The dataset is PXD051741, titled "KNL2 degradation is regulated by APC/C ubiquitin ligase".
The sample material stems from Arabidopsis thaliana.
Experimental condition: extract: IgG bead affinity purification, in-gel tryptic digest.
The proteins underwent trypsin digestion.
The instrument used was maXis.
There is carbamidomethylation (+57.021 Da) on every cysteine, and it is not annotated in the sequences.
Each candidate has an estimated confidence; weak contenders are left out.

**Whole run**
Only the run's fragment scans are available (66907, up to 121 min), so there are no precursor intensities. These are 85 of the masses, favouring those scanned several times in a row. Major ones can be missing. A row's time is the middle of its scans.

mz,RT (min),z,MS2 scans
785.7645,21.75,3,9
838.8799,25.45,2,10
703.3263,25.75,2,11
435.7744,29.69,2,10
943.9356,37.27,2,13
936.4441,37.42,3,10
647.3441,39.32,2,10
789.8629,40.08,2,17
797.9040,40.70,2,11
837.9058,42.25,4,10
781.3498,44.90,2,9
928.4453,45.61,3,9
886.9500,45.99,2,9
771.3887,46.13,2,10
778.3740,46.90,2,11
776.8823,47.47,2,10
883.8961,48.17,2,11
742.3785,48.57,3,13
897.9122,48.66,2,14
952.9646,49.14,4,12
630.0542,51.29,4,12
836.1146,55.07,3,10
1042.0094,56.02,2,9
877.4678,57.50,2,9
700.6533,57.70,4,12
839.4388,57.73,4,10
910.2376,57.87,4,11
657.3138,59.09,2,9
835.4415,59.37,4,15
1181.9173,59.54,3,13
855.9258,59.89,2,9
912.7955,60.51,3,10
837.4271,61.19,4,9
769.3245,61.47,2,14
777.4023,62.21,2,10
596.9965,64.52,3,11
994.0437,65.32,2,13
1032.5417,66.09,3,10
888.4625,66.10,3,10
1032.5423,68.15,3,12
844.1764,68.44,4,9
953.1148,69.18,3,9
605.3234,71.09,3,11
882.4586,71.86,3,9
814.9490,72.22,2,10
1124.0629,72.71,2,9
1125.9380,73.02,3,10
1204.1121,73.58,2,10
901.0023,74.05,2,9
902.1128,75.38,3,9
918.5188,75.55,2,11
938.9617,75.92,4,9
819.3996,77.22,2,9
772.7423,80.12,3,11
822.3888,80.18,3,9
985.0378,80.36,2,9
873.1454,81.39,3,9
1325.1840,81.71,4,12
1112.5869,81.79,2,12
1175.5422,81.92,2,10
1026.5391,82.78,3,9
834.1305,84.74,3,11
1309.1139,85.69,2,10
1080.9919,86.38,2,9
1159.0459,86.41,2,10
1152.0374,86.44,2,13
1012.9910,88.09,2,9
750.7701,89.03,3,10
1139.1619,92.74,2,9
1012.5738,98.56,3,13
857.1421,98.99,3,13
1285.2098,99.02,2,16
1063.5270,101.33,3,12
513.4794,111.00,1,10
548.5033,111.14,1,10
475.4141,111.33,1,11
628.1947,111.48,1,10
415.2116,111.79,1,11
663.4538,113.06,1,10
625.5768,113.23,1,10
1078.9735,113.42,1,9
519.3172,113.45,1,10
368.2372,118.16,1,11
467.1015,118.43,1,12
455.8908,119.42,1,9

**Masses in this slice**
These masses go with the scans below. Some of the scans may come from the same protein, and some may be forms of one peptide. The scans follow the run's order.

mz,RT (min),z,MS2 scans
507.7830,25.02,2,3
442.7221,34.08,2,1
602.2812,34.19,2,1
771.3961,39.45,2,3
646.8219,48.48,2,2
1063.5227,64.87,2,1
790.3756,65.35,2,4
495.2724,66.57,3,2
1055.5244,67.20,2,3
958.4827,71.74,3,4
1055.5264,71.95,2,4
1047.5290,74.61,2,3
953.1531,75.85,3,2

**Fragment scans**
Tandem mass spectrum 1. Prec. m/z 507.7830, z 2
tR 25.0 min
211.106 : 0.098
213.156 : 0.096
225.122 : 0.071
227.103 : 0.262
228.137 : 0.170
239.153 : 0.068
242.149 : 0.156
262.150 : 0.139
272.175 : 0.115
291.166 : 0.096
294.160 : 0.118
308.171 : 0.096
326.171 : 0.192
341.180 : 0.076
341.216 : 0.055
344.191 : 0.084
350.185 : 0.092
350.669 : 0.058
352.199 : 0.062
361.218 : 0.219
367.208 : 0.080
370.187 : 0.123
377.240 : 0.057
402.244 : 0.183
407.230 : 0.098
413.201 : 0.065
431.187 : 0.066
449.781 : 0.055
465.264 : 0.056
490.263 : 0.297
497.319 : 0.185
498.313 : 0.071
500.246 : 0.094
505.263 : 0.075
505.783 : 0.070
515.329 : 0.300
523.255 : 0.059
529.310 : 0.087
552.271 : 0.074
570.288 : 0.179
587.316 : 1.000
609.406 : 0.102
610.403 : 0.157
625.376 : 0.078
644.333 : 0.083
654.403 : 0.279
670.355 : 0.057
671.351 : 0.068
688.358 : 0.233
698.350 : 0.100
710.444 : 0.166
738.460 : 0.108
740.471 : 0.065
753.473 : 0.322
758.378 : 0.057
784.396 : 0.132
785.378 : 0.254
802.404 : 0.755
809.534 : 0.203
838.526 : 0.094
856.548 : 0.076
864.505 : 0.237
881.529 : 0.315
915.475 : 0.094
Best match: VLNTPEVSR (99%)
From: EH domain-containing protein 1 (EHD1, Q94CF0)
Interpreted peaks: y5 587.316, y7 802.404, y4 490.263, y7-NH3 785.378, y6 688.358, y3 361.218, PEV internal 326.171, y5-NH3 570.288, y2 262.150, y7-H2O 784.396, y5++ 294.160, b2 213.156, y8 915.475, y3-NH3 344.191, PEVS internal 413.201, y6-H2O 670.355

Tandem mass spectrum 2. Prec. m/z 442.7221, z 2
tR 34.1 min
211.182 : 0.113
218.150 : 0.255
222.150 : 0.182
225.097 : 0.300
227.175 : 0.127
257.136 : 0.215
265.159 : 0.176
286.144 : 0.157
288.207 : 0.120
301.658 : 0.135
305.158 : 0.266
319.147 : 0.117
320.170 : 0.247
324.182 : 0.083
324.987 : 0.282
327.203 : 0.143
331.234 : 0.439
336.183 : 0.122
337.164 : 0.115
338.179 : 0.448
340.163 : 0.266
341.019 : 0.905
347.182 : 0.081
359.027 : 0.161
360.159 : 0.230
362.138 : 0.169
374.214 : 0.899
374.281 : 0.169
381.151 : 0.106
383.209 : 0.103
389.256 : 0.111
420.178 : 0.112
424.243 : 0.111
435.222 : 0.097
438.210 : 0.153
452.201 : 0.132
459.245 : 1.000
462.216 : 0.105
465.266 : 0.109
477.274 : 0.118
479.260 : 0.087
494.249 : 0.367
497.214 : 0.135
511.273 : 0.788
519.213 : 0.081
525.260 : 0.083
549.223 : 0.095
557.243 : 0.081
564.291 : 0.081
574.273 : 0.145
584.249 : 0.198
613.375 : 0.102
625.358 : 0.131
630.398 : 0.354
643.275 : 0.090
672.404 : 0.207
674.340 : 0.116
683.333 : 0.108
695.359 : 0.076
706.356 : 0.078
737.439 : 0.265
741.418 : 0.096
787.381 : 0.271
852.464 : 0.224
Best match: PNVDHFR (40%) / anything else (60%)
From: EH domain-containing protein 1 (EHD1, Q94CF0), if the peptide is right
Interpreted peaks: y3 459.245, y6 787.381, y2-NH3 305.158, y4 574.273, y4-NH3 557.243

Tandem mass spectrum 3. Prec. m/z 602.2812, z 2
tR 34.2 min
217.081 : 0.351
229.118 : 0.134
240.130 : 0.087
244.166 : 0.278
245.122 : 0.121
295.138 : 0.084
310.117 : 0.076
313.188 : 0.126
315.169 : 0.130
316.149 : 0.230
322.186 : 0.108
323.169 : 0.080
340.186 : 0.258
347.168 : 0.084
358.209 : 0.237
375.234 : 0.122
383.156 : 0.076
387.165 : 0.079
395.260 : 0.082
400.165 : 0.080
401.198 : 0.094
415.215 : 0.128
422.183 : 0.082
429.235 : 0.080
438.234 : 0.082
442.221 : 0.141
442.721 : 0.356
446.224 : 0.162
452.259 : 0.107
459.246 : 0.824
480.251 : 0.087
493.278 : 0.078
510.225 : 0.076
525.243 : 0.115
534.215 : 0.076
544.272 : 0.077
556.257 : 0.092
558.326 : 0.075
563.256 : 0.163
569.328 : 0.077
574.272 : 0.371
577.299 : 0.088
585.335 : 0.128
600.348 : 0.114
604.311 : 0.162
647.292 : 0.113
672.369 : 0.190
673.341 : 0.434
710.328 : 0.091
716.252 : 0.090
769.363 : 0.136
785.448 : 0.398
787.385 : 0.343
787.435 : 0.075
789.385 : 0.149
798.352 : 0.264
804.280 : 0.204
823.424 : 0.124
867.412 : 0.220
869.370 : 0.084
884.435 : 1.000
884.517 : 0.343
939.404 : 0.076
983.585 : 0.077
Best match: GDFPNVDHFR (99%)
From: EH domain-containing protein 1 (EHD1, Q94CF0)
Interpreted peaks: y7 884.435, y3 459.246, y5 673.341, y4 574.272, y7++ 442.721, y6 787.385, y7-NH3 867.412, PNVDH internal 563.256, y3-NH3 442.221, y2 322.186, y4-H2O 556.257, PNVDHF internal 710.328

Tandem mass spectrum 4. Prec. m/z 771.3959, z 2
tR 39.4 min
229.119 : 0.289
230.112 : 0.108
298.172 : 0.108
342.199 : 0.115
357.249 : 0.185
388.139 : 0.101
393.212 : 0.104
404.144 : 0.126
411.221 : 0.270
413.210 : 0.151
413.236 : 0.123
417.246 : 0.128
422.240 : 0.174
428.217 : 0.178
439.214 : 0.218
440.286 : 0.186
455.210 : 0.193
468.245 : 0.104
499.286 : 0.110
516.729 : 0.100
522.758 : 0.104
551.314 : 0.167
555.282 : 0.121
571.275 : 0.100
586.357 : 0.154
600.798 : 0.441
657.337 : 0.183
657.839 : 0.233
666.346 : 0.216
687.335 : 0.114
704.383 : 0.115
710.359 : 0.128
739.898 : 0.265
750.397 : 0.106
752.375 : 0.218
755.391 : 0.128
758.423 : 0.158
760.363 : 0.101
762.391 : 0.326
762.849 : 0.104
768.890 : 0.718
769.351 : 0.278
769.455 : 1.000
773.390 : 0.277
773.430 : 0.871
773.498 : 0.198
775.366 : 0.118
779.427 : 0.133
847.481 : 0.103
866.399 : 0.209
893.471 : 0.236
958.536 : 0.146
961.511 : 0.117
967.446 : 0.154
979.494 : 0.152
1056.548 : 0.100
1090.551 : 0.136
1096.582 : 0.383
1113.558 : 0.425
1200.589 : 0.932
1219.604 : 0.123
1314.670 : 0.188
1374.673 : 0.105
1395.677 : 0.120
Best match: EVLSGYNIDKFEK (99%)
From: EH domain-containing protein 1 (EHD1, Q94CF0)
Interpreted peaks: y10 1200.589, y10++ 600.798, y9 1113.558, precursor-H2O++ 762.391, b2 229.119, b4-H2O 411.221, y7 893.471, y11++ isotope 657.839, y5 666.346, y11++ 657.337, y4 551.314, y6 779.427, b12 1395.677, b3 342.199, b5-H2O 468.245, y8 1056.548
Likely also present: YGVEENNFGTAPLK, 2+, precursor 769.88. Ions: y3 357.249, y6 586.357, y9 961.511, y10 1090.551

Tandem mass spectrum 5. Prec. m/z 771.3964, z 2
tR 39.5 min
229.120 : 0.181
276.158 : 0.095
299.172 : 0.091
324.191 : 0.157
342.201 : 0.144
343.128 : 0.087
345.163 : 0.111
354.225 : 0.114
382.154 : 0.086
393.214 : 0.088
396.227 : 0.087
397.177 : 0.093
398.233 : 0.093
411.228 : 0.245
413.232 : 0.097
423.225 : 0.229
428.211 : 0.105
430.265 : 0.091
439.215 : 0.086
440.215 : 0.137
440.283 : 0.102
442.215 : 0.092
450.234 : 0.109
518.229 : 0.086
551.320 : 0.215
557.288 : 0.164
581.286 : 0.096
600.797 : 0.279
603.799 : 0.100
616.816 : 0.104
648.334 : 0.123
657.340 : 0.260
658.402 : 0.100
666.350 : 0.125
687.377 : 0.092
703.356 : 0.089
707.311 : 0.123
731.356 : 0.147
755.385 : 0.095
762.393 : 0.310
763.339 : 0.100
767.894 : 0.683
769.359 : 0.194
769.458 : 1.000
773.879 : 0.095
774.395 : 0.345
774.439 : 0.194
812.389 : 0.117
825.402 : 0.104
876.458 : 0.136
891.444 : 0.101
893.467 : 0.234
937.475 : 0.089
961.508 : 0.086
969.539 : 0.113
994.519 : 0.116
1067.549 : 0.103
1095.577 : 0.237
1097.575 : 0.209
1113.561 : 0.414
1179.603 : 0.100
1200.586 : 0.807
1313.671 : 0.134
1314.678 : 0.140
The same precursor as scan 4 and at about the same time. Shared peaks include scan 4's b3, y4, y5, y7, y9, y10, y10++ and y11++.
Best match: EVLSGYNIDKFEK (99%)
From: EH domain-containing protein 1 (EHD1, Q94CF0)
Interpreted peaks: y10 1200.586, y9 1113.561, precursor-H2O++ 762.393, y10++ 600.797, y11++ 657.340, b4-H2O 411.228, y7 893.467, y3 423.225, y4 551.320, b2 229.120, y9++ 557.288, b3-H2O 324.191, b3 342.201, y11 isotope 1314.678, b8 876.458, y11 1313.671, y5 666.350, y5-H2O 648.334, y2 276.158

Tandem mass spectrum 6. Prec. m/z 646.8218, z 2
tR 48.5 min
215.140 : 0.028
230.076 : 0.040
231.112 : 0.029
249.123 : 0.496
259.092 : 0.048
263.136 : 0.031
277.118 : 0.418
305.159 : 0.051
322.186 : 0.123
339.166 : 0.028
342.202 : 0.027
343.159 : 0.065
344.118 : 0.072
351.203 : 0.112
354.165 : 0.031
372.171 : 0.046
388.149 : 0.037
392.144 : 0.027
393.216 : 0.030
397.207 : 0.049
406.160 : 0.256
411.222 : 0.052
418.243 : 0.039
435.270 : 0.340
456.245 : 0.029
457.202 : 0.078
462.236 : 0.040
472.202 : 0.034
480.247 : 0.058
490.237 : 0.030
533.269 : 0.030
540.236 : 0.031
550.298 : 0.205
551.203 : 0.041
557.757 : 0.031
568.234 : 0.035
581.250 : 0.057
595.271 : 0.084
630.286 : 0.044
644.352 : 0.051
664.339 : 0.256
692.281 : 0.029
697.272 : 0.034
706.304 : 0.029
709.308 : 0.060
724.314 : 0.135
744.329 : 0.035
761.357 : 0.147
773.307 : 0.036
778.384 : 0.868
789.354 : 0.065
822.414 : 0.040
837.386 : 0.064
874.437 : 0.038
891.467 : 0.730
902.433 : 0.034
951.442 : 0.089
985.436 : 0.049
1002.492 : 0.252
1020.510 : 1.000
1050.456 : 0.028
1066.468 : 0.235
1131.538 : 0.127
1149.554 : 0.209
Best match: LIDNLEDEFGK (90%)
From: EH domain-containing protein 1 (EHD1, Q94CF0)
Interpreted peaks: y9 1066.468, y6 724.314, y3 351.203, y8 951.442, y5 595.271, y4 480.247, y4-H2O 462.236, y6-H2O 706.304, b4 456.245, b3 342.202

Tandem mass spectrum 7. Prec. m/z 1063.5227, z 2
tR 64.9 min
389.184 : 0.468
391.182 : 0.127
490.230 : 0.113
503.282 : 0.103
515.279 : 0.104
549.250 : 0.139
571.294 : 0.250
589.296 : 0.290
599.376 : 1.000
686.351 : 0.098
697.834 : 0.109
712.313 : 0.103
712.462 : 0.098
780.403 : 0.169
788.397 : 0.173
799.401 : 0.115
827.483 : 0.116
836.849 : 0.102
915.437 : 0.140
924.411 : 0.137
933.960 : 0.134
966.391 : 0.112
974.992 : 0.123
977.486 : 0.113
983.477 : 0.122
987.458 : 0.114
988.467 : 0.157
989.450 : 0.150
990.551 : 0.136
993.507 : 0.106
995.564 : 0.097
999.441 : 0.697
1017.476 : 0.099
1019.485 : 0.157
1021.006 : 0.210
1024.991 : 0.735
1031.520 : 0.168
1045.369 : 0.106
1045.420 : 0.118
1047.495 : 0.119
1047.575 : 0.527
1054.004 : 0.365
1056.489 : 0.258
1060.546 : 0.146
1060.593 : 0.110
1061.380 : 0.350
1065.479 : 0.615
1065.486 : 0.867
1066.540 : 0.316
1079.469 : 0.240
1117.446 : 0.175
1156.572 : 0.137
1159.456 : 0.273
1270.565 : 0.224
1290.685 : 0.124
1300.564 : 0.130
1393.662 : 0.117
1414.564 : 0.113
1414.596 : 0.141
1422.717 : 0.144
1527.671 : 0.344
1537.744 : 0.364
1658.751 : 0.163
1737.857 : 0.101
Best match: M[Oxidation]LQTVDDM[Oxidation]LGYDIPELLK (99%)
From: EH domain-containing protein 1 (EHD1, Q94CF0)
Interpreted peaks: y5 599.376, y9 1047.575, b3 389.184, y13 1537.744, b13 1527.671, b5 589.296, b5-H2O 571.294, b9 1079.469, precursor-CH4SO++ 1031.520, y12 1422.717, b12 1414.596, y8 990.551, y11-NH3 1290.685, y7 827.483, b4 490.230, b8 966.391, y9-H2O++ 515.279, y15 1737.857, y6 712.462

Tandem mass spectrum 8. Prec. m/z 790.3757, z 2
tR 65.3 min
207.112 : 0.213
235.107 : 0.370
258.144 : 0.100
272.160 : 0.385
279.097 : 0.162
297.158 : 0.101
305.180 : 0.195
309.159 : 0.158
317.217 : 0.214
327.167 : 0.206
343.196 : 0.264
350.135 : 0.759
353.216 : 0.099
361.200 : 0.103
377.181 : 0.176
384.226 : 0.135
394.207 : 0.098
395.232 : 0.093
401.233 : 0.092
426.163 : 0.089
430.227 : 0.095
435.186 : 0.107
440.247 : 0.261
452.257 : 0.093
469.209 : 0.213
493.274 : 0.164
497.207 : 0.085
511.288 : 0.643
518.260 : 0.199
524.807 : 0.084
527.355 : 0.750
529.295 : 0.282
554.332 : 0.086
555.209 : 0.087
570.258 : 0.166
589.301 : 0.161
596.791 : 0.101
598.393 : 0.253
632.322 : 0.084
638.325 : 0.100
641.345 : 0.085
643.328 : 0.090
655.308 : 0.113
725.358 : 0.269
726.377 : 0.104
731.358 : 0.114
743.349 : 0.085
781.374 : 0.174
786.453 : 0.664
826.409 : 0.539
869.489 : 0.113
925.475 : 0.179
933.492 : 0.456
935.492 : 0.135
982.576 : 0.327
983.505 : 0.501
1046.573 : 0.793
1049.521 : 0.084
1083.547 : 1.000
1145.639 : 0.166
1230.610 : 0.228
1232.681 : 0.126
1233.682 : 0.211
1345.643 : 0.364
Best match: AYDFTGVTSWFASK (99%)
From: EH domain-containing protein 1 (EHD1, Q94CF0)
Interpreted peaks: y10 1083.547, b3 350.135, y7 826.409, b2 235.107, y12 1345.643, y6 725.358, y11 1230.610, a4 469.209, a2 207.112, y3 305.180, y8 925.475, precursor-H2O++ 781.374, TGV internal 258.144, y5 638.325, y4 452.257, YDF internal 426.163, b4 497.207

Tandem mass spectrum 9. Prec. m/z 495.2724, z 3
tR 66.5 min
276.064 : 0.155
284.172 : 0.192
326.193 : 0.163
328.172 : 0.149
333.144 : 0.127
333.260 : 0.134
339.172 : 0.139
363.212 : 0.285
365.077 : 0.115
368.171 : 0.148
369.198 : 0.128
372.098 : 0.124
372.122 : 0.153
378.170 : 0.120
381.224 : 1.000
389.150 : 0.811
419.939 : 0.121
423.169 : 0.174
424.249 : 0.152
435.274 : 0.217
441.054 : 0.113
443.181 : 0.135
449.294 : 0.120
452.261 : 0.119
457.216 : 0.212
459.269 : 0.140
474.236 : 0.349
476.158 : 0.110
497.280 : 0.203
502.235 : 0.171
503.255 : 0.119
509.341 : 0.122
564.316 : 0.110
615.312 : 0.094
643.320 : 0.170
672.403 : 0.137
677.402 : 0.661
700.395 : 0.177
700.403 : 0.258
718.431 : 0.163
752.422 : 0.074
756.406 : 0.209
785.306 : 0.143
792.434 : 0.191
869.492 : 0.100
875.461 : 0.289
Best match: CDLILLLFDPHK (99%)
From: EH domain-containing protein 1 (EHD1, Q94CF0)
Interpreted peaks: y3 381.224, b3 389.150, a4 474.236, y3-H2O 363.212, y6 756.406, y2 284.172, b4 502.235, y5 643.320, b2 276.064, y7 869.492, b5 615.312

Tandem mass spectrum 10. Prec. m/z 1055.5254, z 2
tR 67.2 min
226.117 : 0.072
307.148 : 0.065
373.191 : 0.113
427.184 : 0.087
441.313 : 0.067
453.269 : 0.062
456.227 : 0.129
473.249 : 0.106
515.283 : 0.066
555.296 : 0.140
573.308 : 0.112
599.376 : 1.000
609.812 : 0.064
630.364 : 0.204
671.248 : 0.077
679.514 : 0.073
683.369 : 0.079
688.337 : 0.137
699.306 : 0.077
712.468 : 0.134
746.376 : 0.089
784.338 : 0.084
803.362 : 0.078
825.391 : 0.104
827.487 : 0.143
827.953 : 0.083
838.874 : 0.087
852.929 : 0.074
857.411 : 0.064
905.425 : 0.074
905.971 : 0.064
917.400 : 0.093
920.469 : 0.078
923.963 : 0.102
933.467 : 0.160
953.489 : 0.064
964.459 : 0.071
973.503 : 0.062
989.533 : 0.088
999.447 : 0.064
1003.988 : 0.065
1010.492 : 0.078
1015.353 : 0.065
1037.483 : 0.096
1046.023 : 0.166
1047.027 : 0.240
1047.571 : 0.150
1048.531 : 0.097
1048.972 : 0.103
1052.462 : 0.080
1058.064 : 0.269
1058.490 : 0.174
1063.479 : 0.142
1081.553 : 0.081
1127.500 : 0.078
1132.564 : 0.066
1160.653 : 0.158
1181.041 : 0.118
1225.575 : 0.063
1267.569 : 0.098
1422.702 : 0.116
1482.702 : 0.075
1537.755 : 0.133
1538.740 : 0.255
Relative to scan 7, the neutral mass is about 15.99 Da lighter. Recurring here: that scan's y5, y6, y7, y9, y12 and y13. Shifted by that mass: that scan's b3 to 373.191, b5 to 573.308, b9 to 1063.479.
Best match: MLQTVDDM[Oxidation]LGYDIPELLK (99%)
From: EH domain-containing protein 1 (EHD1, Q94CF0)
Interpreted peaks: y5 599.376, precursor-NH3++ 1047.027, y16++ 933.467, y10 1160.653, y9 1047.571, y7 827.487, b9 1063.479, b5-H2O 555.296, b6 688.337, y6 712.468, y13 1537.755, b4-H2O 456.227, y12 1422.702, b3 373.191, b5 573.308, b7 803.362, y9-H2O++ 515.283, IPEL internal 453.269

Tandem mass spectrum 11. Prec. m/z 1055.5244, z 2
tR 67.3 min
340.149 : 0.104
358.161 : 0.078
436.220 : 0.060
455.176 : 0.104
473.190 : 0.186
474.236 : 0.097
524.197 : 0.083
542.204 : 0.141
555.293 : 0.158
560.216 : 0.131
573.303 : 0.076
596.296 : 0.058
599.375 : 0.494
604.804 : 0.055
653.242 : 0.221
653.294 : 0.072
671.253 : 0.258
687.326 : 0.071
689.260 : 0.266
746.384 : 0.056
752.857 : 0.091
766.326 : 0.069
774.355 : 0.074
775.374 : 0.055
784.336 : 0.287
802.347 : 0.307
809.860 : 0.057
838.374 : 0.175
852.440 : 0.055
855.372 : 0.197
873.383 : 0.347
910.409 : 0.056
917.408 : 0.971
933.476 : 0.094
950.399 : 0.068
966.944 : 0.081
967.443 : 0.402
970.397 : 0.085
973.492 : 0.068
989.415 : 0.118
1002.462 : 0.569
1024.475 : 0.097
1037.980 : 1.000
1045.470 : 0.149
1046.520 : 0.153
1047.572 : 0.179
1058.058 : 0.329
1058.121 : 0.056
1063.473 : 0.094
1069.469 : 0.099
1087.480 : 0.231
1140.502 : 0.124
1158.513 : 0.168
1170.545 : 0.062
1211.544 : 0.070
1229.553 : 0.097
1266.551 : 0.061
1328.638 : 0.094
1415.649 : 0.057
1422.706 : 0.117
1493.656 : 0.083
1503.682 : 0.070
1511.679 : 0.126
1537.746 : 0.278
The same precursor as scan 10 and at about the same time. Shared peaks include that scan's b5, b9, y5, y9, y12, y13 and y16++.
Best match: MLQTVDDM[Oxidation]LGYDIPELLK (90%)
From: EH domain-containing protein 1 (EHD1, Q94CF0)
Interpreted peaks: y5 599.375, y13 1537.746, y9 1047.572, b5-H2O 555.293, precursor-H2O++ 1046.520, b9-H2O 1045.470, b13 1511.679, y12 1422.706, b4 474.236, y16++ 933.476, b9 1063.473, b13-H2O 1493.656, b5 573.303, b8 950.399, b11-NH3 1266.551

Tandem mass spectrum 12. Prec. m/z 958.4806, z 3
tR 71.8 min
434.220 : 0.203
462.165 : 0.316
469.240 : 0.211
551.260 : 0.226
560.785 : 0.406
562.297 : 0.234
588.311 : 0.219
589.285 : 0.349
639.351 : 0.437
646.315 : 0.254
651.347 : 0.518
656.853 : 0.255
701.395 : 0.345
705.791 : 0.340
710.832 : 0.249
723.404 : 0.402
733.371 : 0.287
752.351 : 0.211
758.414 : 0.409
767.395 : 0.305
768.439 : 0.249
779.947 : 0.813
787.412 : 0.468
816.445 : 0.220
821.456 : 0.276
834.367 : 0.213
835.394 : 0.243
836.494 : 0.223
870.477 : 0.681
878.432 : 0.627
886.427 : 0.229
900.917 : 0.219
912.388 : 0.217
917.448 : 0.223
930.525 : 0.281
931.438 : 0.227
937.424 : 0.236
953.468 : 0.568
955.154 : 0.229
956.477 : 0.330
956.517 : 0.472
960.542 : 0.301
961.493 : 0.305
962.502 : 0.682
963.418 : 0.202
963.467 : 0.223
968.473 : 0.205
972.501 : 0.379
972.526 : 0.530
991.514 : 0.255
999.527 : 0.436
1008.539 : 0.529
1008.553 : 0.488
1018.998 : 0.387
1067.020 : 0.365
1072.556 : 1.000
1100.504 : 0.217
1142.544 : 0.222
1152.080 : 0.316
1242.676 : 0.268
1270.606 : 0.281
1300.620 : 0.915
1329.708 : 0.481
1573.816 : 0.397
Best match: SIPGNTVAVQADM[Oxidation]PFSGLTTFGTAFLSK (90%)
From: EH domain-containing protein 1 (EHD1, Q94CF0)
Interpreted peaks: y10 1072.556, b13 1300.620, y8 870.477, b7-H2O 651.347, y13 1329.708, y15++ 787.412, y7 723.404, y15 1573.816, QADM[Oxidation] internal 462.165, b9-H2O 821.456, y12 1242.676, y13-NH3++ 656.853, b5 469.240

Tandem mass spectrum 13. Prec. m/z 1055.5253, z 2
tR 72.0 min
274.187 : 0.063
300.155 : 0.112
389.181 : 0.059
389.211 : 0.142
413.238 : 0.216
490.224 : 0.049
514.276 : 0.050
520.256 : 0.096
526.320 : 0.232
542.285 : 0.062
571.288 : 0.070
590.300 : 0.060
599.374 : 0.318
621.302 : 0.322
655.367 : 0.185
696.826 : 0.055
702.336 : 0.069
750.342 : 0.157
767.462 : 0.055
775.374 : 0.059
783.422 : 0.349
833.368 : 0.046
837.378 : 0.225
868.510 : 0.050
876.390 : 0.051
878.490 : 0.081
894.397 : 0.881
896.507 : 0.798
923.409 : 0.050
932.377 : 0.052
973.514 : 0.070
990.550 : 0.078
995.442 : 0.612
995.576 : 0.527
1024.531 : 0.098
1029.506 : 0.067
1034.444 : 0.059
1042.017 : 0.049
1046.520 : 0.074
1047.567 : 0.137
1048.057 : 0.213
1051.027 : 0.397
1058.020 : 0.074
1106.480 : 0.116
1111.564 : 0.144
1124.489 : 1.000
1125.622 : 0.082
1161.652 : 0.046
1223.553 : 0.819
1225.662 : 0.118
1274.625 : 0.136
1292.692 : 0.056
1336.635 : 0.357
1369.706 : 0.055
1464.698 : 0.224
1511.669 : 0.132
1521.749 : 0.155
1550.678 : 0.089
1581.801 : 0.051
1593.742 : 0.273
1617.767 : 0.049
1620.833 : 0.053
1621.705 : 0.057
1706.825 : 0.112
Same precursor as scan 11, but 5 min later. A modification may sit on another residue here, which would move the fragments between the two sites. The peaks in common include scan 11's b13, y5 and y9.
Best match: M[Oxidation]LQTVDDMLGYDIPELLK (90%)
From: EH domain-containing protein 1 (EHD1, Q94CF0)
Interpreted peaks: y5 599.374, y13 1521.749, y9 1047.567, b13 1511.669, y8 990.550, precursor-H2O++ 1046.520, b5-H2O 571.288, y8-NH3 973.514, b3 389.181, y14 1620.833, b8-H2O 932.377, b4 490.224

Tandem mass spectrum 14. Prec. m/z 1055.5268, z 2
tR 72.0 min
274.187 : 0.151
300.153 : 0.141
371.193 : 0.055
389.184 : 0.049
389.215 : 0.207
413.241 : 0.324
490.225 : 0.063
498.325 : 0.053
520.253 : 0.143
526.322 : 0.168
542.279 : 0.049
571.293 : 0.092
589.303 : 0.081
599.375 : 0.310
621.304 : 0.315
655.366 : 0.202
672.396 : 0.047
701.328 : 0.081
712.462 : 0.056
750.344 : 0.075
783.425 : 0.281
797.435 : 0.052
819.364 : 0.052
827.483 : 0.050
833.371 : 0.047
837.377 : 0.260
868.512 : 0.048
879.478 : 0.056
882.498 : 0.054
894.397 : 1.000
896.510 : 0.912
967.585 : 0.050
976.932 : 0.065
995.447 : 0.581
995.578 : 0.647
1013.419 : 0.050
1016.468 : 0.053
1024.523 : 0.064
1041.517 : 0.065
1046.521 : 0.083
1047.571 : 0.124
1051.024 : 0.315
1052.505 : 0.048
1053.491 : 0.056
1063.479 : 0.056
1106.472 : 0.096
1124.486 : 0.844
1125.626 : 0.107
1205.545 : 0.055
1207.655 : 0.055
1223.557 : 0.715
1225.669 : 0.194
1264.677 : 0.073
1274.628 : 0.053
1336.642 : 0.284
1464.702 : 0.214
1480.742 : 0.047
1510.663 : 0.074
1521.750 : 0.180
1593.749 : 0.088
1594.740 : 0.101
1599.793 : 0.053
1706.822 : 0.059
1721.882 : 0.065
The same precursor as scan 10, but 5 min later. A modification may sit on another residue here, which would move the fragments between the two sites. Recurring here: scan 10's b9, y5, y6, y7 and y9.
Best match: M[Oxidation]LQTVDDMLGYDIPELLK (90%)
From: EH domain-containing protein 1 (EHD1, Q94CF0)
Interpreted peaks: y5 599.375, y13 1521.750, y9 1047.571, b5-H2O 571.293, precursor-H2O++ 1046.521, b5 589.303, y15 1721.882, b4 490.225, b9 1063.479, y6 712.462, b7 819.364, y7 827.483, b3 389.184

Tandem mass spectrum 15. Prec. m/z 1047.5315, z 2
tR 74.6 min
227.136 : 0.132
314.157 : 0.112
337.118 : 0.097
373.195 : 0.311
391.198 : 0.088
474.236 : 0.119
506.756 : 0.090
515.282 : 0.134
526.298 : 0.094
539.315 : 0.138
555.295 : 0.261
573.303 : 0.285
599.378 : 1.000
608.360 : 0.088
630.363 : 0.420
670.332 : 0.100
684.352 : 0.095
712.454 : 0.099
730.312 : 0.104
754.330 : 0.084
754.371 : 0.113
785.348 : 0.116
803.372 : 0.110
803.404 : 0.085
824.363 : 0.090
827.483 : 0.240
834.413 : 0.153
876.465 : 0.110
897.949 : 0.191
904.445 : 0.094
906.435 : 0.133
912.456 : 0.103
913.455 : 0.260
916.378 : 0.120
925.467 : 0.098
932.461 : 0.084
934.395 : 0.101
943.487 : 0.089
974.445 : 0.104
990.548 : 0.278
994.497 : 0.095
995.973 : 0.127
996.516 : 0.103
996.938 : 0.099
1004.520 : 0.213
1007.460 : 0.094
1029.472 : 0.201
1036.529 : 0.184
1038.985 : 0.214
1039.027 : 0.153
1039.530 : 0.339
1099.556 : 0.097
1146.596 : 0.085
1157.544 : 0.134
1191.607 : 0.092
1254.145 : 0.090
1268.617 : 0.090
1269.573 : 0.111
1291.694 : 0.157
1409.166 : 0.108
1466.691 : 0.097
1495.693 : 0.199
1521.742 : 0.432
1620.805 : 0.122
Relative to scan 11, this peptide measures about 15.99 Da lighter. Shared peaks include scan 11's b4, b5 and y5. Moved by the same mass, divided by the ion's charge: that scan's b8 to 934.395, b13 to 1495.693, y13 to 1521.742, y16++ to 925.467.
Best match: MLQTVDDMLGYDIPELLK (99%)
From: EH domain-containing protein 1 (EHD1, Q94CF0)
Interpreted peaks: y5 599.378, y13 1521.742, precursor-NH3++ isotope 1039.530, b3 373.195, b5 573.303, y8 990.548, b5-H2O 555.295, y7 827.483, b9-H2O 1029.472, b13 1495.693, y11 1291.694, precursor-NH3++ 1039.027, y9-H2O++ 515.282, y14 1620.805, b8-H2O 916.378, b4 474.236, b7-H2O 785.348, b7 803.372, b8 934.395, b6-H2O 670.332, y6 712.454, y16++ 925.467

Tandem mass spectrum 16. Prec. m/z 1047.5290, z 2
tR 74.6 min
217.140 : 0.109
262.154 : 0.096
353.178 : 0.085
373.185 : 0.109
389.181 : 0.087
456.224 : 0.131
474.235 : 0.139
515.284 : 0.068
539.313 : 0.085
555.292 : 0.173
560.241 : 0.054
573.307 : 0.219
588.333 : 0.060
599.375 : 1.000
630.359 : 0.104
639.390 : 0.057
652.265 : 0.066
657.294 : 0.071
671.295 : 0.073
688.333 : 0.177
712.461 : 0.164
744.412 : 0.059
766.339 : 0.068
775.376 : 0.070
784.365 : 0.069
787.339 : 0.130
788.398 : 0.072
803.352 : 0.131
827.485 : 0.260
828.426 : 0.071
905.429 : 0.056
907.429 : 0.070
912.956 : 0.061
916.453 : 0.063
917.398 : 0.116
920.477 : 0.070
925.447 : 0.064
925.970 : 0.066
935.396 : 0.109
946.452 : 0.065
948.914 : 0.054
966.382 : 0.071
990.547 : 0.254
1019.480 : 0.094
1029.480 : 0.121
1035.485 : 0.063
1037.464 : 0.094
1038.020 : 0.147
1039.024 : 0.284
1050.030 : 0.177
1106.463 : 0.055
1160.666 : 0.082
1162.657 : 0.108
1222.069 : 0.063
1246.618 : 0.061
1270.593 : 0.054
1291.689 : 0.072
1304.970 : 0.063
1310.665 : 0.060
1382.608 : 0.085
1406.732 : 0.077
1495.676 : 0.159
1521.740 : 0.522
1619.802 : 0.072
Same precursor as scan 15 and at about the same time. Shared peaks include scan 15's b5, b13, y5, y6, y7, y8, y11 and y13.
Best match: MLQTVDDMLGYDIPELLK (99%)
From: EH domain-containing protein 1 (EHD1, Q94CF0)
Interpreted peaks: y5 599.375, y13 1521.740, precursor-NH3++ 1039.024, y7 827.485, y8 990.547, b5 573.307, b6 688.333, b5-H2O 555.292, y6 712.461, b13 1495.676, b4 474.235, b7 803.352, b4-H2O 456.224, b9-H2O 1029.480, b3 373.185, a2 217.140, b12 1382.608, y10 1160.666, y12 1406.732, b6-NH3 671.295, y11 1291.689, y9-H2O++ 515.284, y16-H2O++ 916.453

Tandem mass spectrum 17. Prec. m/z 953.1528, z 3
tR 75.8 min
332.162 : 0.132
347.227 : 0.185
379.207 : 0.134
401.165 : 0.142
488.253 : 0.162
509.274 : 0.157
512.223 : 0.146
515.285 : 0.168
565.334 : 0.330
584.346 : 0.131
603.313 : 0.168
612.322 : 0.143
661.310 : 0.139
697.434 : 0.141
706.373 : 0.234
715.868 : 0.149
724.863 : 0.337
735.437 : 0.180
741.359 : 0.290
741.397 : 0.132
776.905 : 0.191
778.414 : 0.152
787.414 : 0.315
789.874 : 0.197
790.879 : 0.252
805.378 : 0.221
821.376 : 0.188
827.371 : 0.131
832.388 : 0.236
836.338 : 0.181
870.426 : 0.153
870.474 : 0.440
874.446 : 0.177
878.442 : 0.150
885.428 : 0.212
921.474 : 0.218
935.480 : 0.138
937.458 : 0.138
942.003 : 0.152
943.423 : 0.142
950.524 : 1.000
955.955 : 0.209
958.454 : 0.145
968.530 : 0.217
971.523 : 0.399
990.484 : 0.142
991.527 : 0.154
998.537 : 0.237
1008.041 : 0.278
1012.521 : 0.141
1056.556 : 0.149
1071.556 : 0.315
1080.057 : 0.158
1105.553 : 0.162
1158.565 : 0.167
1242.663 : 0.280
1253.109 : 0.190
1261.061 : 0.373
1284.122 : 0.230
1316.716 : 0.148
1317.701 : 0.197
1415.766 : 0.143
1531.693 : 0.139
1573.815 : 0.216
Against scan 12, the neutral mass is about 15.98 Da lighter. Recurring here: that scan's y8, y12, y15 and y15++.
Best match: SIPGNTVAVQADMPFSGLTTFGTAFLSK (60%) / anything else (40%)
From: EH domain-containing protein 1 (EHD1, Q94CF0), if the peptide is right
Interpreted peaks: y8 870.474, y9 971.523, y5 565.334, y15++ 787.414, y12 1242.663, y7-NH3 706.373, y15 1573.815, y3 347.227, PFSGLT internal 603.313, y15-H2O++ 778.414, y18-NH3++ 937.458, PFS internal 332.162

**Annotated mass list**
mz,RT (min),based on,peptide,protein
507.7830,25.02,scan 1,VLNTPEVSR,EHD1
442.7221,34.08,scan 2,PNVDHFR (only a guess),"EHD1, if the peptide is right"
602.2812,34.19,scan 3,GDFPNVDHFR,EHD1
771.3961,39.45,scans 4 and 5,EVLSGYNIDKFEK,EHD1
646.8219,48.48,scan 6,LIDNLEDEFGK,EHD1
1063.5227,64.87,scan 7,M[Oxidation]LQTVDDM[Oxidation]LGYDIPELLK,EHD1
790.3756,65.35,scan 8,AYDFTGVTSWFASK,EHD1
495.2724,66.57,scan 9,CDLILLLFDPHK,EHD1
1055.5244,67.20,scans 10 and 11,MLQTVDDM[Oxidation]LGYDIPELLK,EHD1
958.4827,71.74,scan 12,SIPGNTVAVQADM[Oxidation]PFSGLTTFGTAFLSK,EHD1
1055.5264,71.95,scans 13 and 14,M[Oxidation]LQTVDDMLGYDIPELLK,EHD1
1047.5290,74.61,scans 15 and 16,MLQTVDDMLGYDIPELLK,EHD1
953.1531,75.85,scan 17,SIPGNTVAVQADMPFSGLTTFGTAFLSK (uncertain),"EHD1, if the peptide is right"

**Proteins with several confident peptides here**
- Scans 1, 3, 4, 5, 6, 7, 8, 9, 10, 11, 12, 13, 14, 15 and 16: 8 peptides of EH domain-containing protein 1 (EHD1, Q94CF0). These scans cover residues 247-274, 307-332, 382-390, 474-484, 494-516 and 521-538 of its 545 residues. Scans 2 and 17 may belong here too.